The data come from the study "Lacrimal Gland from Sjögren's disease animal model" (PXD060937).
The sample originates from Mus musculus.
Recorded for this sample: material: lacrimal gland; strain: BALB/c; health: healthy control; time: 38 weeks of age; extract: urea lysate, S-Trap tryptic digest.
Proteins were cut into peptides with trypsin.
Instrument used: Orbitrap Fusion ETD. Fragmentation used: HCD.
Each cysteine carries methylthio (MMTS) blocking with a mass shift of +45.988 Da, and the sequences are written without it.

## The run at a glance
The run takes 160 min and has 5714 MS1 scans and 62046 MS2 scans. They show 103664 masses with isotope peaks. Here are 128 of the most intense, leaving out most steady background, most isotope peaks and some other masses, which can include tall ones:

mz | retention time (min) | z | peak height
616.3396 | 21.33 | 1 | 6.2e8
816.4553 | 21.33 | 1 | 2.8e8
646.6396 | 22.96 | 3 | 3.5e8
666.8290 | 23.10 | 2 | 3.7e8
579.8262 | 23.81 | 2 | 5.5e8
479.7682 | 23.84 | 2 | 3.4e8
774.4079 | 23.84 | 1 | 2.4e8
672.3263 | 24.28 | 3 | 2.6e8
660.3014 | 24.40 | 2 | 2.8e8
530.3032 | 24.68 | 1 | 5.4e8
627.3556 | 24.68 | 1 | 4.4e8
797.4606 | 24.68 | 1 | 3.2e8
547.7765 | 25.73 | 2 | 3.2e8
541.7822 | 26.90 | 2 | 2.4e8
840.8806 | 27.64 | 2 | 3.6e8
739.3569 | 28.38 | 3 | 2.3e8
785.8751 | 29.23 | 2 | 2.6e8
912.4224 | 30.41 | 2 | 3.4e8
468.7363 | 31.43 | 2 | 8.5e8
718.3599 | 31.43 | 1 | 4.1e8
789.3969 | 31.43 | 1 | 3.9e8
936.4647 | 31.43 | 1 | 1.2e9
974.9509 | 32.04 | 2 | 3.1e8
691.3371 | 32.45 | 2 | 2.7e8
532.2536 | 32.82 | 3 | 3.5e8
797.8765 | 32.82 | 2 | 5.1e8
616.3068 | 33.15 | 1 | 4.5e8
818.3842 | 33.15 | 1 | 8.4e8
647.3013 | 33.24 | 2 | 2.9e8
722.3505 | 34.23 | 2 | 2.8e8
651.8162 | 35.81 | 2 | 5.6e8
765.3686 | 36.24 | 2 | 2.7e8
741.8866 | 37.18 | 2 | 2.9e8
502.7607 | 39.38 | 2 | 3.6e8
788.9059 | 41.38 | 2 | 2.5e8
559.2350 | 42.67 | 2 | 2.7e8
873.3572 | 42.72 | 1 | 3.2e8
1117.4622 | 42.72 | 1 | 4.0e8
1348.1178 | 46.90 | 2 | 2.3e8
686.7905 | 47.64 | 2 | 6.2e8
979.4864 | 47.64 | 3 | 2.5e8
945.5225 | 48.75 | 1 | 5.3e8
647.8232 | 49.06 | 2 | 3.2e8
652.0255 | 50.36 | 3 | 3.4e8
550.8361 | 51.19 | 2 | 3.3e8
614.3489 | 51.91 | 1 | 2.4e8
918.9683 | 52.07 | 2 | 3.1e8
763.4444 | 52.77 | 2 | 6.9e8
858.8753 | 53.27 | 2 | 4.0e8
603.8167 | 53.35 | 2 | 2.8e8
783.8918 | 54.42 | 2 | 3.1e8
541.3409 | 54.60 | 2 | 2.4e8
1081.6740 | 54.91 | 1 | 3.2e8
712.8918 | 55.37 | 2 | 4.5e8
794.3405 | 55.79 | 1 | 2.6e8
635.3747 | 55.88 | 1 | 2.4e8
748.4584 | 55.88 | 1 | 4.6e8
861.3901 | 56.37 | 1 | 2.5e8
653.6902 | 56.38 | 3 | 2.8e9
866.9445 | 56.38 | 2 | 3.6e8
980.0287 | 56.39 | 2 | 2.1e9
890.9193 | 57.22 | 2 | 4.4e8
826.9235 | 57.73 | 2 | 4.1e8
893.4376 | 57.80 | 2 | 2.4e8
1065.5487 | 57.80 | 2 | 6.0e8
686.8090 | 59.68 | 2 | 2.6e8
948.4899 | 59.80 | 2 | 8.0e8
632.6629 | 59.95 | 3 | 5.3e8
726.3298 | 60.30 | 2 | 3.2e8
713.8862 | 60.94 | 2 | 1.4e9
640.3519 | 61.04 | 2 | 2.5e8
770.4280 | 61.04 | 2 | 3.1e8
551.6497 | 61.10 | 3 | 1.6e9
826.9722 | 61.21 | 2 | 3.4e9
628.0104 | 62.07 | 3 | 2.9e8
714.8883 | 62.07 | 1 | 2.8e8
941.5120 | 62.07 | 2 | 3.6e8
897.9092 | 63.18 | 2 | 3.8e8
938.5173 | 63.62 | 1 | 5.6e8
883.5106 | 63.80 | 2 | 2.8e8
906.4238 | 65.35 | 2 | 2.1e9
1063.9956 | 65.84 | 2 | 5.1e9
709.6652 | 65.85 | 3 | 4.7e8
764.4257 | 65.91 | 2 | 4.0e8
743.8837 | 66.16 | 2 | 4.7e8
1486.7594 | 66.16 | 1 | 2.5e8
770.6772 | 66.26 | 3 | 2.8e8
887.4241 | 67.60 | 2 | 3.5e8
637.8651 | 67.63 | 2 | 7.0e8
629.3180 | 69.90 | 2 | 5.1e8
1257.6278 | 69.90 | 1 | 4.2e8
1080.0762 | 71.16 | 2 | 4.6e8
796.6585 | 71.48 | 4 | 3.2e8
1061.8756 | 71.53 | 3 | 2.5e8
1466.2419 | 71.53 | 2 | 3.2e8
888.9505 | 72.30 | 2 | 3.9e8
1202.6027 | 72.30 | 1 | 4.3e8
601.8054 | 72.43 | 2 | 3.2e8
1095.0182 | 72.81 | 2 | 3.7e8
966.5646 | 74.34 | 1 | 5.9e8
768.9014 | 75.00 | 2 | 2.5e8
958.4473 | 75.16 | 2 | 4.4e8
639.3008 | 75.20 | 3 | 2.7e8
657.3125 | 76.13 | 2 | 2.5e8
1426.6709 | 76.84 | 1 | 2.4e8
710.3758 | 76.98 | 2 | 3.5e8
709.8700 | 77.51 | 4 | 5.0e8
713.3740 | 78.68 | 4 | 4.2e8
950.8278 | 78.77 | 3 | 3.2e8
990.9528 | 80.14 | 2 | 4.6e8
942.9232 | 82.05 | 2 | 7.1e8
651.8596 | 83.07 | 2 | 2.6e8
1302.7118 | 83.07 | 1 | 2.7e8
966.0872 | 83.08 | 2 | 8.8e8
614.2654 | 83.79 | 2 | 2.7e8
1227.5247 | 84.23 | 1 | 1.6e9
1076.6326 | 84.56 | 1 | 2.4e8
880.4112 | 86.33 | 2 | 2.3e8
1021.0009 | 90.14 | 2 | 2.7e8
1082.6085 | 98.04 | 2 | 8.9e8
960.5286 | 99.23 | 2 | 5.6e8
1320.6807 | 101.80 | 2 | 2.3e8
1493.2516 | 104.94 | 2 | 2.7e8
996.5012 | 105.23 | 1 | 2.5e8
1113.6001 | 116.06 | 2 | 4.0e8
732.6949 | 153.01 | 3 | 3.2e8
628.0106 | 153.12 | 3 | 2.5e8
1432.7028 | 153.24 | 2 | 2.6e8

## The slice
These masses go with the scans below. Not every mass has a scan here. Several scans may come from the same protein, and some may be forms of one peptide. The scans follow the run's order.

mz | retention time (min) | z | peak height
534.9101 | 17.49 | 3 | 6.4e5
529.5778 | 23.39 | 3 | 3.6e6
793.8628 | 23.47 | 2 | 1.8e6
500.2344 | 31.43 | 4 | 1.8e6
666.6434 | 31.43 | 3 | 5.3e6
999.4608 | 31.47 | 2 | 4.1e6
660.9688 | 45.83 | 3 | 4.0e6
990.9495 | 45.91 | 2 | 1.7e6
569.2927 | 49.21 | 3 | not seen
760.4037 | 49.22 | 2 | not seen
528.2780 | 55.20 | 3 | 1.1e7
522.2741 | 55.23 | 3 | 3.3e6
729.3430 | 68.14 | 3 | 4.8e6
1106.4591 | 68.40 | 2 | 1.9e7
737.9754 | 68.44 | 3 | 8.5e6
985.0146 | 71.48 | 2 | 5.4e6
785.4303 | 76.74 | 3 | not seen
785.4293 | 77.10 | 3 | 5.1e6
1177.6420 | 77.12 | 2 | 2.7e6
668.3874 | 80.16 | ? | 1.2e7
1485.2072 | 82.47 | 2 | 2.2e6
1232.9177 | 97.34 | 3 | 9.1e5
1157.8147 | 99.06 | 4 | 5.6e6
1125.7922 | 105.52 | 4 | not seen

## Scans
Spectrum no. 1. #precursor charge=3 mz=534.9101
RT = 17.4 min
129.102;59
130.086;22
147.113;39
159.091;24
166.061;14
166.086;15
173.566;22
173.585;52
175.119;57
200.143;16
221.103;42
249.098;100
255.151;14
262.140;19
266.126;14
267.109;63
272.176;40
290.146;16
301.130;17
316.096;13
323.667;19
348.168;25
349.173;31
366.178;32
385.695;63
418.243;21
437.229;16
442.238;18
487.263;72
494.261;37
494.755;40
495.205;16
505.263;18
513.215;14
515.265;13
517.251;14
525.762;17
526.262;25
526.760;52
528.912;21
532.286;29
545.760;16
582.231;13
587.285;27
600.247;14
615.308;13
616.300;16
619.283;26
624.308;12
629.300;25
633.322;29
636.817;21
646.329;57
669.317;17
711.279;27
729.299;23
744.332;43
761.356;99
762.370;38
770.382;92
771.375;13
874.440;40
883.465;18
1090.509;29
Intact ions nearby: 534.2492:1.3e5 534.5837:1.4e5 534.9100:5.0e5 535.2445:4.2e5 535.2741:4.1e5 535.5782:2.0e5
Sequences that fit:
1) EHVM(+15.99)SEIDNNKDR (99%)
Identified fragments:
  249.098 b2-H2O
  761.356 y6
  267.109 b2
  175.119 y1
  646.329 y5
  744.332 y6-NH3
  874.440 y7
  366.178 b3
  532.286 y4
  1090.509 y9
  711.279 b6-H2O
  619.283 y10^2+
  629.300 y5-NH3
  348.168 b3-H2O
  729.299 b6
  528.912 p-H2O^3+
  418.243 y3
  323.667 y5^2+
  545.760 y9^2+
  495.205 b4-H2O
  290.146 y2
  513.215 b4
  600.247 b5
  515.265 y4-NH3
  582.231 b5-H2O

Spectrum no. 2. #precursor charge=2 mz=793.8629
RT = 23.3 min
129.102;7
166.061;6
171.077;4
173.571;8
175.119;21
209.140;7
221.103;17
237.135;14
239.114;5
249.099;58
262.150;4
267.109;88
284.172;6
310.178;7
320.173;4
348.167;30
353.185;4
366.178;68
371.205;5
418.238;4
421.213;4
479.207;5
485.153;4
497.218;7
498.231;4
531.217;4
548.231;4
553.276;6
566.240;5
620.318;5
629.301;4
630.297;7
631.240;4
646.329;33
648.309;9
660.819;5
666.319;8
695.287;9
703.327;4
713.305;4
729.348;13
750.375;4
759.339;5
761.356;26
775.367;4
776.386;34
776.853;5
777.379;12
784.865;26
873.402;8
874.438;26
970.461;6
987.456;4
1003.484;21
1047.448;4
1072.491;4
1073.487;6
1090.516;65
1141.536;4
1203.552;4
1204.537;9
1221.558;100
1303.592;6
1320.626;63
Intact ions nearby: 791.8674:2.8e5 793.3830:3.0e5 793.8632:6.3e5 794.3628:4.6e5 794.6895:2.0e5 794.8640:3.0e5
Compared with scan 1, this peptide measures about 16.00 Da lighter. Recurring here: that scan's b2, b3, y1, y3, y5, y6, y7 and y9. Shifted by that mass: that scan's b4 to 497.218.
Sequences that fit:
1) EHVMSEIDNNKDR (99%)
Identified fragments:
  1221.558 y10
  267.109 b2
  366.178 b3
  1090.516 y9
  1320.626 y11
  249.099 b2-H2O
  646.329 y5
  348.167 b3-H2O
  784.865 p-H2O^2+
  874.438 y7
  761.356 y6
  175.119 y1
  1003.484 y8
  237.135 internal-HV
  729.348 y12^2+
  1204.537 y10-NH3
  695.287 b6-H2O
  497.218 b4
  209.140 internal-HV-CO
  1073.487 y9-NH3
  1303.592 y11-NH3
  660.819 y11^2+
  566.240 b5-H2O
  479.207 b4-H2O
  239.114 a2
  1203.552 y10-H2O
  629.301 y5-NH3
  418.238 y3

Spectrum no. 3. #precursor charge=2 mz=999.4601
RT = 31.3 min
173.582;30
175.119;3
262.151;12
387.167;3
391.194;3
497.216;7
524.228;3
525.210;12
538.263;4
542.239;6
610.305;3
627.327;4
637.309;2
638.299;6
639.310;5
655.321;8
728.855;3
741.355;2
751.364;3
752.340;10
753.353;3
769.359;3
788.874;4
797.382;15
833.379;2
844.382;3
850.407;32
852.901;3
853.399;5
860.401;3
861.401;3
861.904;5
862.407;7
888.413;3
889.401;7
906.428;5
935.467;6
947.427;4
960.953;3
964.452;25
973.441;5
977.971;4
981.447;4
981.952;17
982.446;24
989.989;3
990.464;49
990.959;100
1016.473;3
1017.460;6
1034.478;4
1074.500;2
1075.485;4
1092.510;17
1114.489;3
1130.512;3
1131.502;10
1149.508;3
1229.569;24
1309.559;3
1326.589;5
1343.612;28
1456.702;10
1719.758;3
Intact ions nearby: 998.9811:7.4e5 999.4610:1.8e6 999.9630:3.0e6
Sequences that fit:
1) QFEHLNHQNPNTFESR (99%)
Identified fragments:
  990.959 p-NH3^2+
  990.464 p-H2O^2+
  850.407 y7
  1343.612 y11
  964.452 y8
  1229.569 y10
  1092.510 y9
  797.382 y13^2+
  525.210 b4-NH3
  262.151 y2
  1456.702 y12
  752.340 b6-NH3
  1131.502 b9-NH3
  655.321 b5
  862.407 y14^2+ M+1
  889.401 b7-NH3
  542.239 b4
  638.299 b5-NH3
  1017.460 b8-NH3
  861.904 y14^2+
  906.428 b7
  853.399 y14-H2O^2+ M+1
  1326.589 y11-NH3
  639.310 y5
  627.327 a5
  788.874 y13-NH3^2+
  947.427 y8-NH3
  538.263 y4
  1075.485 y9-NH3
  1034.478 b8
  524.228 b4-H2O
  1719.758 b14-NH3
  888.413 b7-H2O
  753.353 y6
  1130.512 b9-H2O
  391.194 y3
  175.119 y1
  852.901 y14-H2O^2+
  1016.473 b8-H2O
  769.359 b6
  387.167 b3-H2O
  728.855 y12^2+
  1074.500 y9-H2O
  833.379 y7-NH3
  637.309 b5-H2O

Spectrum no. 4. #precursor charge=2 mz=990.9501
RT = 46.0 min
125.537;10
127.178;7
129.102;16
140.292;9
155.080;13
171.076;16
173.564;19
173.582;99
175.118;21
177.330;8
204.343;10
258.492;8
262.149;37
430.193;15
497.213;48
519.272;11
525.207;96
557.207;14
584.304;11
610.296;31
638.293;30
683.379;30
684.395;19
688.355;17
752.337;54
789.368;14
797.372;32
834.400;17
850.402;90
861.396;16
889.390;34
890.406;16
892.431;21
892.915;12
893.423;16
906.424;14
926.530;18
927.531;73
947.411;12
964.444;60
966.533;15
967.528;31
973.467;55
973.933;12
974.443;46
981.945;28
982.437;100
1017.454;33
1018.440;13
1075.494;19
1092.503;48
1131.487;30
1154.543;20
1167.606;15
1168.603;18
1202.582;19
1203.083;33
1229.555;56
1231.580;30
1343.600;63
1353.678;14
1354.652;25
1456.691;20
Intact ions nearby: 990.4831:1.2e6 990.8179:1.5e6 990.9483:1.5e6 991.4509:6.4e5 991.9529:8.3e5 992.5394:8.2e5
Compared with scan 3, this peptide measures about 17.02 Da lighter. The peaks in common include that scan's y2, y7, y8, y9, y10, y11, y12 and y13^2+. Shifted by that mass: scan 3's b4 to 525.207, b5 to 638.293, b6 to 752.337, b7 to 889.390, b8 to 1017.454.
Sequences that fit:
1) (-17.03)-QFEHLNHQNPNTFESR (99%)
Identified fragments:
  982.437 p-NH3^2+
  525.207 b4
  850.402 y7
  1343.600 y11
  964.444 y8
  1229.555 y10
  752.337 b6
  1092.503 y9
  497.213 a4
  262.149 y2
  889.390 b7
  1017.454 b8
  797.372 y13^2+
  610.296 a5
  638.293 b5
  1131.487 b9
  981.945 p-H2O^2+
  175.118 y1
  1456.691 y12
  1075.494 y9-NH3
  861.396 a7
  947.411 y8-NH3

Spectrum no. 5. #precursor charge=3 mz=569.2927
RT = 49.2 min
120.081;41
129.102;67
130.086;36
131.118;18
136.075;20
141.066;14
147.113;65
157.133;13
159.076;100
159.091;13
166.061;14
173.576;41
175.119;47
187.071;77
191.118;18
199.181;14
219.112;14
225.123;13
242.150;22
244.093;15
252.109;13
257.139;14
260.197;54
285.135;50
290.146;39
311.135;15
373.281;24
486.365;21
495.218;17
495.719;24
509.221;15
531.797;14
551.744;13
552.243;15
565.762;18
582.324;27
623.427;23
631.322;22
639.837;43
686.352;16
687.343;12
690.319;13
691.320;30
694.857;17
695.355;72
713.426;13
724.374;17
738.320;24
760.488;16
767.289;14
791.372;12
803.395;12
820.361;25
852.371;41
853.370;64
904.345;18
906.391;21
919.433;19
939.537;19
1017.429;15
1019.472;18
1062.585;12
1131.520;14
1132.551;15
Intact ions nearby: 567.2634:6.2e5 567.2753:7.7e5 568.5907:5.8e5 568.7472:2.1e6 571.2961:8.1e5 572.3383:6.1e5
Sequences that fit:
1) DALQDTGMNHHLLLK (99%)
Identified fragments:
  159.076 a2
  187.071 b2
  695.355 y12-NH3^2+
  129.102 y1-H2O
  147.113 y1
  260.197 y2
  639.837 y11^2+
  130.086 y1-NH3
  582.324 y10^2+
  373.281 y3
  623.427 y5
  631.322 y11-NH3^2+
  486.365 y4
  694.857 y12-H2O^2+
  760.488 y6
  531.797 y9^2+
  1062.585 y9

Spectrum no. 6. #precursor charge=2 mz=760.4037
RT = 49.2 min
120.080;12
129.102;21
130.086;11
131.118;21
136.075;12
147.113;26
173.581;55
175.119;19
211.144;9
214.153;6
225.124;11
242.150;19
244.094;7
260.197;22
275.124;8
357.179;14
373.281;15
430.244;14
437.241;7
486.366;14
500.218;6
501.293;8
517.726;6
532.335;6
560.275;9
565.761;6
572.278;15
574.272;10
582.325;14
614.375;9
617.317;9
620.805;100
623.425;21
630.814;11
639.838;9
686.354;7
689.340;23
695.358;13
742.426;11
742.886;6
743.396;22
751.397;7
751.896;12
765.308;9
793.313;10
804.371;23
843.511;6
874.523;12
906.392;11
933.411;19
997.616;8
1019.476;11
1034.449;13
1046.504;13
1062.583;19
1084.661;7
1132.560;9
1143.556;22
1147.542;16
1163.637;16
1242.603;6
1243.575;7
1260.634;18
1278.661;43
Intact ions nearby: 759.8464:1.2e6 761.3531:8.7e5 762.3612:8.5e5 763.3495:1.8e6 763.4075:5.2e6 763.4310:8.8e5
Relative to scan 5, this peptide measures about 186.06 Da lighter. Shared peaks include scan 5's y1, y2, y3, y4, y5, y9, y10^2+ and y11^2+.
Sequences that fit:
1) LQDTGMNHHLLLK (99%)
Identified fragments:
  1278.661 y11
  147.113 y1
  260.197 y2
  129.102 y1-H2O
  623.425 y5
  242.150 b2
  1062.583 y9
  1260.634 b11
  1163.637 y10
  1147.542 b10
  373.281 y3
  357.179 b3
  582.325 y10^2+
  486.366 y4
  695.358 y12-NH3^2+
  1034.449 b9
  874.523 y7
  751.896 p-NH3^2+
  130.086 y1-NH3
  630.814 b11^2+
  225.124 b2-NH3
  574.272 b10^2+
  639.838 y11^2+
  275.124 internal-HH
  501.293 internal-HHLL
  751.397 p-H2O^2+
  1243.575 b11-NH3
  244.094 internal-QD
  1242.603 b11-H2O
  565.761 b10-NH3^2+
  517.726 b9^2+
  214.153 a2

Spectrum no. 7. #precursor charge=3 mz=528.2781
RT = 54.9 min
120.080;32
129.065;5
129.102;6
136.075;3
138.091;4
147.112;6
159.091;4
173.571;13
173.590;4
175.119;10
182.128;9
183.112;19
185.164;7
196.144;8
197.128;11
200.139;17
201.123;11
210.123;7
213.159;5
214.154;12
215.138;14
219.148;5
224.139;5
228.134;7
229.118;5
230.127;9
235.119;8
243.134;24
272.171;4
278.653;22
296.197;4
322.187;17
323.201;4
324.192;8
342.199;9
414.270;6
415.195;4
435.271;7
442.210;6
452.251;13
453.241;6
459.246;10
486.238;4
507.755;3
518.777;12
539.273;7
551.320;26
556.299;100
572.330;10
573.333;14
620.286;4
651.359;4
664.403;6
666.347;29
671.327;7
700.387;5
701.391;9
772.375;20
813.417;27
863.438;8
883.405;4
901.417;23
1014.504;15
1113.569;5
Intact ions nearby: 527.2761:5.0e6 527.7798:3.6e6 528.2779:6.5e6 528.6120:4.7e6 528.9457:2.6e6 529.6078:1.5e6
Sequences that fit:
1) QVIEVLETDPHFR (99%)
Identified fragments:
  556.299 y4
  120.080 F immonium
  551.320 b5-H2O
  243.134 internal-IE
  901.417 y7
  278.653 y4^2+
  772.375 y6
  322.187 y2
  200.139 a2
  1014.504 y8
  215.138 internal-IE-CO
  452.251 b4-H2O
  201.123 internal-EV-CO
  175.119 y1
  459.246 y3
  230.127 y3^2+
  324.192 b3-NH3
  235.119 internal-PH
  228.134 b2
  671.327 y5
  185.164 internal-VI-CO
  210.123 b2-H2O
  539.273 y4-NH3
  664.403 b6-H2O
  442.210 y7-H2O^2+
  213.159 internal-VI
  1113.569 y9
  229.118 internal-EV
  883.405 y7-H2O
  507.755 y8^2+

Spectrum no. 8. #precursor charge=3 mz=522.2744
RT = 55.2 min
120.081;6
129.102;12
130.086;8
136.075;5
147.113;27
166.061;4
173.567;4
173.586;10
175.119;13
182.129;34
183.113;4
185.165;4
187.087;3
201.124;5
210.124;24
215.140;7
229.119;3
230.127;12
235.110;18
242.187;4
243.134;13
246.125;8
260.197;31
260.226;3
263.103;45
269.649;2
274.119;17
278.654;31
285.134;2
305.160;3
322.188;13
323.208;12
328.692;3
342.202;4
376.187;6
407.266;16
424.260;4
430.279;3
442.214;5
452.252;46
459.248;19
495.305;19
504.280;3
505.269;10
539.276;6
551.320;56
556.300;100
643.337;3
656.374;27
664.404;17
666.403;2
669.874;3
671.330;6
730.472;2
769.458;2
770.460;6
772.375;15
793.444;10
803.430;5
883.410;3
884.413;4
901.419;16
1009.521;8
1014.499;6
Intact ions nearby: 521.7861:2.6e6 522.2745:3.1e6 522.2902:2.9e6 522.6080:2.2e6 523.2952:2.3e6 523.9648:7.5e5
Compared with scan 7, the neutral mass is about 18.01 Da lighter. Shared peaks include scan 7's y3, y3^2+, y4, y4^2+, y5, y6, y7 and y8.
Sequences that fit:
1) QVIE(-18.01)VLETDPHFR (75%)
Identified fragments:
  556.300 y4
  551.320 b5
  452.252 b4
  278.654 y4^2+
  210.124 b2-H2O
  459.248 y3
  664.404 b6
  901.419 y7
  772.375 y6
  175.119 y1
  322.188 y2
  243.134 internal-LE
  230.127 y3^2+
  323.208 b3-H2O
  793.444 b7
  1009.521 b9
  215.140 internal-LE-CO
  539.276 y4-NH3
  120.081 F immonium
  1014.499 y8
  671.330 y5
  342.202 internal-VLE
  883.410 y7-H2O
  305.160 y2-NH3
  285.134 internal-HF

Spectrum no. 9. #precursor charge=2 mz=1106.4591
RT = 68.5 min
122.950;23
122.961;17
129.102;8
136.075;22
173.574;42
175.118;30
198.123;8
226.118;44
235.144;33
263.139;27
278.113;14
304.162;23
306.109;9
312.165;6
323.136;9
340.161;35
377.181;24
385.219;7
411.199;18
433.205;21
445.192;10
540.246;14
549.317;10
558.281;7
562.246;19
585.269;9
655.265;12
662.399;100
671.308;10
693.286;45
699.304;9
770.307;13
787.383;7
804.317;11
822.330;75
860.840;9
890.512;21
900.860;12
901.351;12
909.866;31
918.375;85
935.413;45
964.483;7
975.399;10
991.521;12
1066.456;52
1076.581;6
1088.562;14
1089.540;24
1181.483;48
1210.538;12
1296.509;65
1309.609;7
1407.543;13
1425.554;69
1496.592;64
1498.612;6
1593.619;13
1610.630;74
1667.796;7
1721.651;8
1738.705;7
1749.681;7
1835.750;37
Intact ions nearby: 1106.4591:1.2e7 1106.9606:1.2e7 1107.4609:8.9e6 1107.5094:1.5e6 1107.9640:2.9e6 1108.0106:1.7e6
Sequences that fit:
1) VYNPQNAEDDMIEMEEER (99%)
Identified fragments:
  918.375 y15^2+
  822.330 y6
  1610.630 y13
  1425.554 y11
  1296.509 y10
  1496.592 y12
  1066.456 y8
  1181.483 y9
  693.286 y5
  935.413 y7
  226.118 internal-PQ
  1835.750 y15
  340.161 internal-NPQ
  235.144 a2
  909.866 y15-NH3^2+
  175.118 y1
  263.139 b2
  377.181 b3
  304.162 y2
  136.075 Y immonium
  433.205 y3
  562.246 y4
  411.199 internal-PQNA
  278.113 internal-YN
  540.246 internal-PQNAE
  1593.619 y13-NH3
  1407.543 y11-H2O
  655.265 internal-PQNAED
  804.317 y6-H2O
  975.399 y16^2+
  699.304 b6-NH3
  860.840 y14-H2O^2+
  585.269 b5-NH3
  198.123 internal-PQ-CO
  1721.651 y14-NH3
  1738.705 y14

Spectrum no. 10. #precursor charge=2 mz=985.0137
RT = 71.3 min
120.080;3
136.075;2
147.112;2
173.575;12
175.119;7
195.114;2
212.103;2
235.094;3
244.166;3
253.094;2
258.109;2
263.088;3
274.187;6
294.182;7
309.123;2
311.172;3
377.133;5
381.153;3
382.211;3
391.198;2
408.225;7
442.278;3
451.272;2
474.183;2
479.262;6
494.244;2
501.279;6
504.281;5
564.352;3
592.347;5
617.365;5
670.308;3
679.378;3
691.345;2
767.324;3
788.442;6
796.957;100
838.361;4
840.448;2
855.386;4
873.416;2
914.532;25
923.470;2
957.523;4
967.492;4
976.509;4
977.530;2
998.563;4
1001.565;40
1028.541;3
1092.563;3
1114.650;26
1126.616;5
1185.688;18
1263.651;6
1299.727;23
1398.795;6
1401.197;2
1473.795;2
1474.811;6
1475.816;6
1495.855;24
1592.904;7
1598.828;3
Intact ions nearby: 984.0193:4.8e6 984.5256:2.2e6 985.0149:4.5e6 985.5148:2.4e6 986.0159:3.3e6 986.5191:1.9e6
Sequences that fit:
1) LCNPPVNAISPTVITEVR (99%)
Identified fragments:
  796.957 y15^2+
  1001.565 y9
  1114.650 y10
  914.532 y8
  1495.855 y14
  1299.727 y12
  1185.688 y11
  1592.904 y15
  408.225 internal-NPPV
  175.119 y1
  294.182 internal-PPV
  479.262 internal-PPVNA
  1398.795 y13
  274.187 y2
  501.279 y9^2+
  788.442 y15-NH3^2+
  504.281 y4
  617.365 y5
  592.347 internal-PPVNAI
  377.133 b3
  855.386 b8
  976.509 p-NH3^2+
  838.361 b8-NH3
  311.172 internal-PVN
  263.088 b2
  235.094 a2
  382.211 internal-PVNA
  767.324 b7-NH3
  670.308 b6
  474.183 b4
  212.103 internal-NP
  195.114 internal-PP

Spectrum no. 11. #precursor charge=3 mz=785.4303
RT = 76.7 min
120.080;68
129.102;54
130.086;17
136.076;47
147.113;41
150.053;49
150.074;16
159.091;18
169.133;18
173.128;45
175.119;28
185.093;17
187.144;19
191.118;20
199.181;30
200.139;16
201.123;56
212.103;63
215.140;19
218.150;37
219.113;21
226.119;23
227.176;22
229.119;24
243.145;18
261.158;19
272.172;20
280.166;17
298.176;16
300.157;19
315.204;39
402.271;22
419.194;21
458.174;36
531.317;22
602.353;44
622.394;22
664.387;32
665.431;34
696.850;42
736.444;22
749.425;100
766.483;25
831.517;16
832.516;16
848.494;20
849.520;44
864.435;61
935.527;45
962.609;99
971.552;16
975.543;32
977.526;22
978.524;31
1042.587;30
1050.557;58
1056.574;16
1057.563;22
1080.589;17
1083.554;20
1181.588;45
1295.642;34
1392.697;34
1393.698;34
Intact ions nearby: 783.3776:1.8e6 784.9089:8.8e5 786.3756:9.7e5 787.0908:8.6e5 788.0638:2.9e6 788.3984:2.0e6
Sequences that fit:
1) ILNKPVPSLPNMDSVFAEAIAK (99%)
Identified fragments:
  749.425 y7
  962.609 b9
  120.080 F immonium
  212.103 internal-PN
  1050.557 y10
  201.123 y2-NH3
  129.102 y1-H2O
  1181.588 y11
  935.527 y9
  602.353 y6
  849.520 b8
  696.850 y13^2+
  147.113 y1
  218.150 y2
  458.174 internal-PNMD
  665.431 b6
  1393.698 y13 M+1
  1392.697 y13
  1295.642 y12
  199.181 a2
  531.317 y5
  402.271 y4
  227.176 b2
  419.194 internal-FAEA
  219.113 internal-FA
  848.494 y8
  191.118 internal-FA-CO
  243.145 internal-NK
  185.093 internal-PS
  280.166 internal-PSL-H2O
  130.086 y1-NH3
  832.516 b8-H2O M+1
  831.517 b8-H2O
  298.176 internal-PSL
  200.139 y2-H2O

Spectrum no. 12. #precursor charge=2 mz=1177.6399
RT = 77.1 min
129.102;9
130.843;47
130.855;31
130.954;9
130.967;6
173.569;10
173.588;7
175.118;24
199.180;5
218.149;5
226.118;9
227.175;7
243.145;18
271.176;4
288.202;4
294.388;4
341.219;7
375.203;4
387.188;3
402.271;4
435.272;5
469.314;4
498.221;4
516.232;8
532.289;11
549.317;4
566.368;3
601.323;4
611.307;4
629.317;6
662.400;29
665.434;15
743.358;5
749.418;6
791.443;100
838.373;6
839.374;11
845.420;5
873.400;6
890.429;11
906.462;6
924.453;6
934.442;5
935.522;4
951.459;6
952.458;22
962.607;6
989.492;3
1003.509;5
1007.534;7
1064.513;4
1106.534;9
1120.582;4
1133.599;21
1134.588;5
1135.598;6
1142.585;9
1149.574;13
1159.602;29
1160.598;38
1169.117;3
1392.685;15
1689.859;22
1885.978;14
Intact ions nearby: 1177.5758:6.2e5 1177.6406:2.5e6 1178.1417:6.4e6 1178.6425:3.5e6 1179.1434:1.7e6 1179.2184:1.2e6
Same neutral mass as scan 11, in a different charge state and at about the same time. Shared peaks include scan 11's b2, b6, b9, y2, y4, y7, y9 and y13.
Sequences that fit:
1) ILNKPVPSLPNMDSVFAEAIAK (90%)
Identified fragments:
  1689.859 y16
  665.434 b6
  1392.685 y13
  1885.978 y18
  129.102 y1-H2O
  341.219 b3
  1007.534 y19^2+
  227.175 b2
  962.607 b9
  749.418 y7
  845.420 y16^2+
  218.149 y2
  199.180 a2
  935.522 y9
  469.314 b4
  402.271 y4
  566.368 b5

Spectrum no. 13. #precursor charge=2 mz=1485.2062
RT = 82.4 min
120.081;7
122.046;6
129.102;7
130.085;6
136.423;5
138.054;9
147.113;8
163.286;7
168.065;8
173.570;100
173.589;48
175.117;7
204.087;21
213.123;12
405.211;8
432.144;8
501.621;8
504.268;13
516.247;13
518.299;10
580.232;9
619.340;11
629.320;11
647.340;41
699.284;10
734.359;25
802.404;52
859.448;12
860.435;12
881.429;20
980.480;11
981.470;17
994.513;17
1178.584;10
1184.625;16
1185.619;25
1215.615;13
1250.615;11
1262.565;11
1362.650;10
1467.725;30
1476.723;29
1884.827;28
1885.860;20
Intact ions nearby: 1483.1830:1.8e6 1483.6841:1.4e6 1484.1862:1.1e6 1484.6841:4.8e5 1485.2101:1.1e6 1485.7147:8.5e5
Sequences that fit:
1) KEFLEPDSWETLDQQQLFTEDELK isolated at M+1 (90%)
Identified fragments:
  647.340 b5
  734.359 y6
  881.429 y7
  994.513 y8
  504.268 y4
  1250.615 y10
  518.299 b4
  405.211 b3
  147.113 y1
  129.102 y1-H2O
  120.081 F immonium
  130.085 y1-NH3

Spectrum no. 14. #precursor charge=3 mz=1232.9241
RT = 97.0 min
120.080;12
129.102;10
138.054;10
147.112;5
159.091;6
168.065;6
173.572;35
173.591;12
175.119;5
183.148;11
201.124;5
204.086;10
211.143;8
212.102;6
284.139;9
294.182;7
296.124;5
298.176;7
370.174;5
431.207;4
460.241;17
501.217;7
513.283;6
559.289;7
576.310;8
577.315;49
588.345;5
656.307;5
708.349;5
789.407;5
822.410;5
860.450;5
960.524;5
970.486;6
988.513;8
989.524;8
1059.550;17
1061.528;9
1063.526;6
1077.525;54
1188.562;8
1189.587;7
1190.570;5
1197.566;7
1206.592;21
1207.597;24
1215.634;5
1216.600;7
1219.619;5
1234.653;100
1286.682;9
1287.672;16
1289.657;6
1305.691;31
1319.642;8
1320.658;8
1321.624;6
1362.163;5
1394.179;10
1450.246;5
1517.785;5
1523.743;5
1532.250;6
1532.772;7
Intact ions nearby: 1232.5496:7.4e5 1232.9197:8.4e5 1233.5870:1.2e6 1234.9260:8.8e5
Sequences that fit: no confident match

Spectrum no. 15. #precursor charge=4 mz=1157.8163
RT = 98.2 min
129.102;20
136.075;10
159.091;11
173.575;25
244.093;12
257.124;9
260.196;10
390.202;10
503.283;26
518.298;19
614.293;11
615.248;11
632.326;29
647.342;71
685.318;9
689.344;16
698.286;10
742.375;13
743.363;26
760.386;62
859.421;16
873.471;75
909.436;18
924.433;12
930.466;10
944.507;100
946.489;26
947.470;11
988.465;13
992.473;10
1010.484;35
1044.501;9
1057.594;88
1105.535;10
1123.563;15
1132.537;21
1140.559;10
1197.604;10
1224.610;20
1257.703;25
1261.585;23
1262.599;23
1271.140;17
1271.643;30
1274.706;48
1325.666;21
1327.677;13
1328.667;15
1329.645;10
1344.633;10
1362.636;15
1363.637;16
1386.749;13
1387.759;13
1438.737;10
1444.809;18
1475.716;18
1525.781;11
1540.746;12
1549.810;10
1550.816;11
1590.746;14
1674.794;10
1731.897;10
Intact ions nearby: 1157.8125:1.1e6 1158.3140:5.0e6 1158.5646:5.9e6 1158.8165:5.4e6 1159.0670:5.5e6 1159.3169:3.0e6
Sequences that fit:
1) KEFLEPDSWETLDQQQLFTEDELKEYESIIAIQENELK (99%)
Identified fragments:
  944.507 y8
  1057.594 y9
  873.471 y7
  647.342 b5
  760.386 y6
  1271.643 y21^2+ M+1
  632.326 y5
  743.363 y6-NH3
  503.283 y4
  1257.703 y11
  1261.585 b10
  1132.537 b9
  129.102 y1-H2O
  518.298 b4
  1475.716 b12
  1271.140 y21^2+
  859.421 b7
  1363.637 b11 M+1
  1362.636 b11
  1590.746 b13
  1327.677 y22^2+
  1387.759 y12 M+1
  742.375 y6-H2O
  1386.749 y12
  244.093 internal-DQ
  159.091 W immonium
  1550.816 y13 M+1
  260.196 y2
  390.202 internal-EFL
  136.075 Y immonium
  1197.604 y20^2+
  1549.810 y13
  257.124 internal-QQ
  1044.501 b17^2+

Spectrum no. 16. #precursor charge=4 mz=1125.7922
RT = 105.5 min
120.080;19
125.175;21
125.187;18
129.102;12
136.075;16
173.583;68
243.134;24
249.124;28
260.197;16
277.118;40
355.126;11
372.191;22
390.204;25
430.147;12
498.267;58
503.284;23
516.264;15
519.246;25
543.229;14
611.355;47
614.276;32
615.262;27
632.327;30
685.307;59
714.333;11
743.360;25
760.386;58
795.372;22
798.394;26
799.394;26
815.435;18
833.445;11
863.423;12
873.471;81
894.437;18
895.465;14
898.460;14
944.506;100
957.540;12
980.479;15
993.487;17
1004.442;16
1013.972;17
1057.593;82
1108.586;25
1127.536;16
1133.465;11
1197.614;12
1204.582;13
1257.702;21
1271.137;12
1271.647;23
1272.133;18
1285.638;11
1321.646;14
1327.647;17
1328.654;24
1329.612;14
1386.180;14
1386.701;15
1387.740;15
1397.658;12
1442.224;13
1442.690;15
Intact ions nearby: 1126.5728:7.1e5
Compared with scan 15, the neutral mass is about 128.10 Da lighter. Recurring here: scan 15's y5, y6, y7, y8, y9, y11, y20^2+ and y21^2+. Shifted by that mass: scan 15's b4 to 390.204 (b3 here), b5 to 519.246 (b4 here), b9 to 1004.442 (b8 here).
Sequences that fit:
1) EFLEPDSWETLDQQQLFTEDELKEYESIIAIQENELK (90%)
Identified fragments:
  944.506 y8
  1057.593 y9
  873.471 y7
  760.386 y6
  498.267 internal-QQQL
  277.118 b2
  632.327 y5
  249.124 a2
  743.360 y6-NH3
  390.204 b3
  519.246 b4
  243.134 internal-LE
  1271.647 y21^2+ M+1
  503.284 y4
  372.191 b3-H2O
  1257.702 y11
  120.080 F immonium
  136.075 Y immonium
  1004.442 b8
  260.197 y2
  1329.612 b11-H2O
  895.465 y15-NH3^2+
  1197.614 y20^2+
  129.102 y1-H2O
  1271.137 y21^2+

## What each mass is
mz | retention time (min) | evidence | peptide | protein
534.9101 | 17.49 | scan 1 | EHVM(+15.99)SEIDNNKDR | Nucb2
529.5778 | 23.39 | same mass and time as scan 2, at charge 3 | EHVMSEIDNNKDR | Nucb2
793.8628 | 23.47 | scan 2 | EHVMSEIDNNKDR | Nucb2
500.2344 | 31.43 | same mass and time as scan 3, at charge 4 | QFEHLNHQNPNTFESR | Nucb2
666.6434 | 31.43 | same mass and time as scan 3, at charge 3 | QFEHLNHQNPNTFESR | Nucb2
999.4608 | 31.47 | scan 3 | QFEHLNHQNPNTFESR | Nucb2
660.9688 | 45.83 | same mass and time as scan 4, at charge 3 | (-17.03)-QFEHLNHQNPNTFESR | Nucb2
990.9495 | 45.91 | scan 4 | (-17.03)-QFEHLNHQNPNTFESR | Nucb2
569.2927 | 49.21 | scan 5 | DALQDTGMNHHLLLK | Nucb2
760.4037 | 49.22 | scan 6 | LQDTGMNHHLLLK | Nucb2
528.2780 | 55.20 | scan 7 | QVIEVLETDPHFR | Nucb2
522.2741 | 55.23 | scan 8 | QVIE(-18.01)VLETDPHFR (uncertain) | Nucb2, if the peptide is right
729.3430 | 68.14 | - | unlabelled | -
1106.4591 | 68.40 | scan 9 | VYNPQNAEDDMIEMEEER | Nucb2
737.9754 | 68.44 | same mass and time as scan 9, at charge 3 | VYNPQNAEDDMIEMEEER | Nucb2
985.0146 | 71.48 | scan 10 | LCNPPVNAISPTVITEVR | Ehhadh
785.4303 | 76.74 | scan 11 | ILNKPVPSLPNMDSVFAEAIAK | Ehhadh
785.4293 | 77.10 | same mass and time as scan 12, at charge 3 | ILNKPVPSLPNMDSVFAEAIAK | Ehhadh
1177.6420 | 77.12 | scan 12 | ILNKPVPSLPNMDSVFAEAIAK | Ehhadh
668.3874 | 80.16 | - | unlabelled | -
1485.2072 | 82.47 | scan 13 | KEFLEPDSWETLDQQQLFTEDELK isolated at M+1 | Nucb2
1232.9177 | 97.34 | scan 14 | unlabelled | -
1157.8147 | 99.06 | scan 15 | KEFLEPDSWETLDQQQLFTEDELKEYESIIAIQENELK | Nucb2
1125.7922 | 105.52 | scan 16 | EFLEPDSWETLDQQQLFTEDELKEYESIIAIQENELK | Nucb2

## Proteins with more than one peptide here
- Scans 1, 2, 3, 4, 5, 6, 7, 9, 13, 15 and 16: 9 peptides of Nucleobindin-2 (Nucb2, P81117). These scans cover residues 60-72, 123-153, 277-294, 299-311 and 325-362 of its 420 residues. Scan 8 may belong here too.
- Scans 10, 11 and 12: 2 peptides of Peroxisomal bifunctional enzyme (Ehhadh, Q9DBM2). These scans cover residues 16-33 and 196-217 of its 718 residues.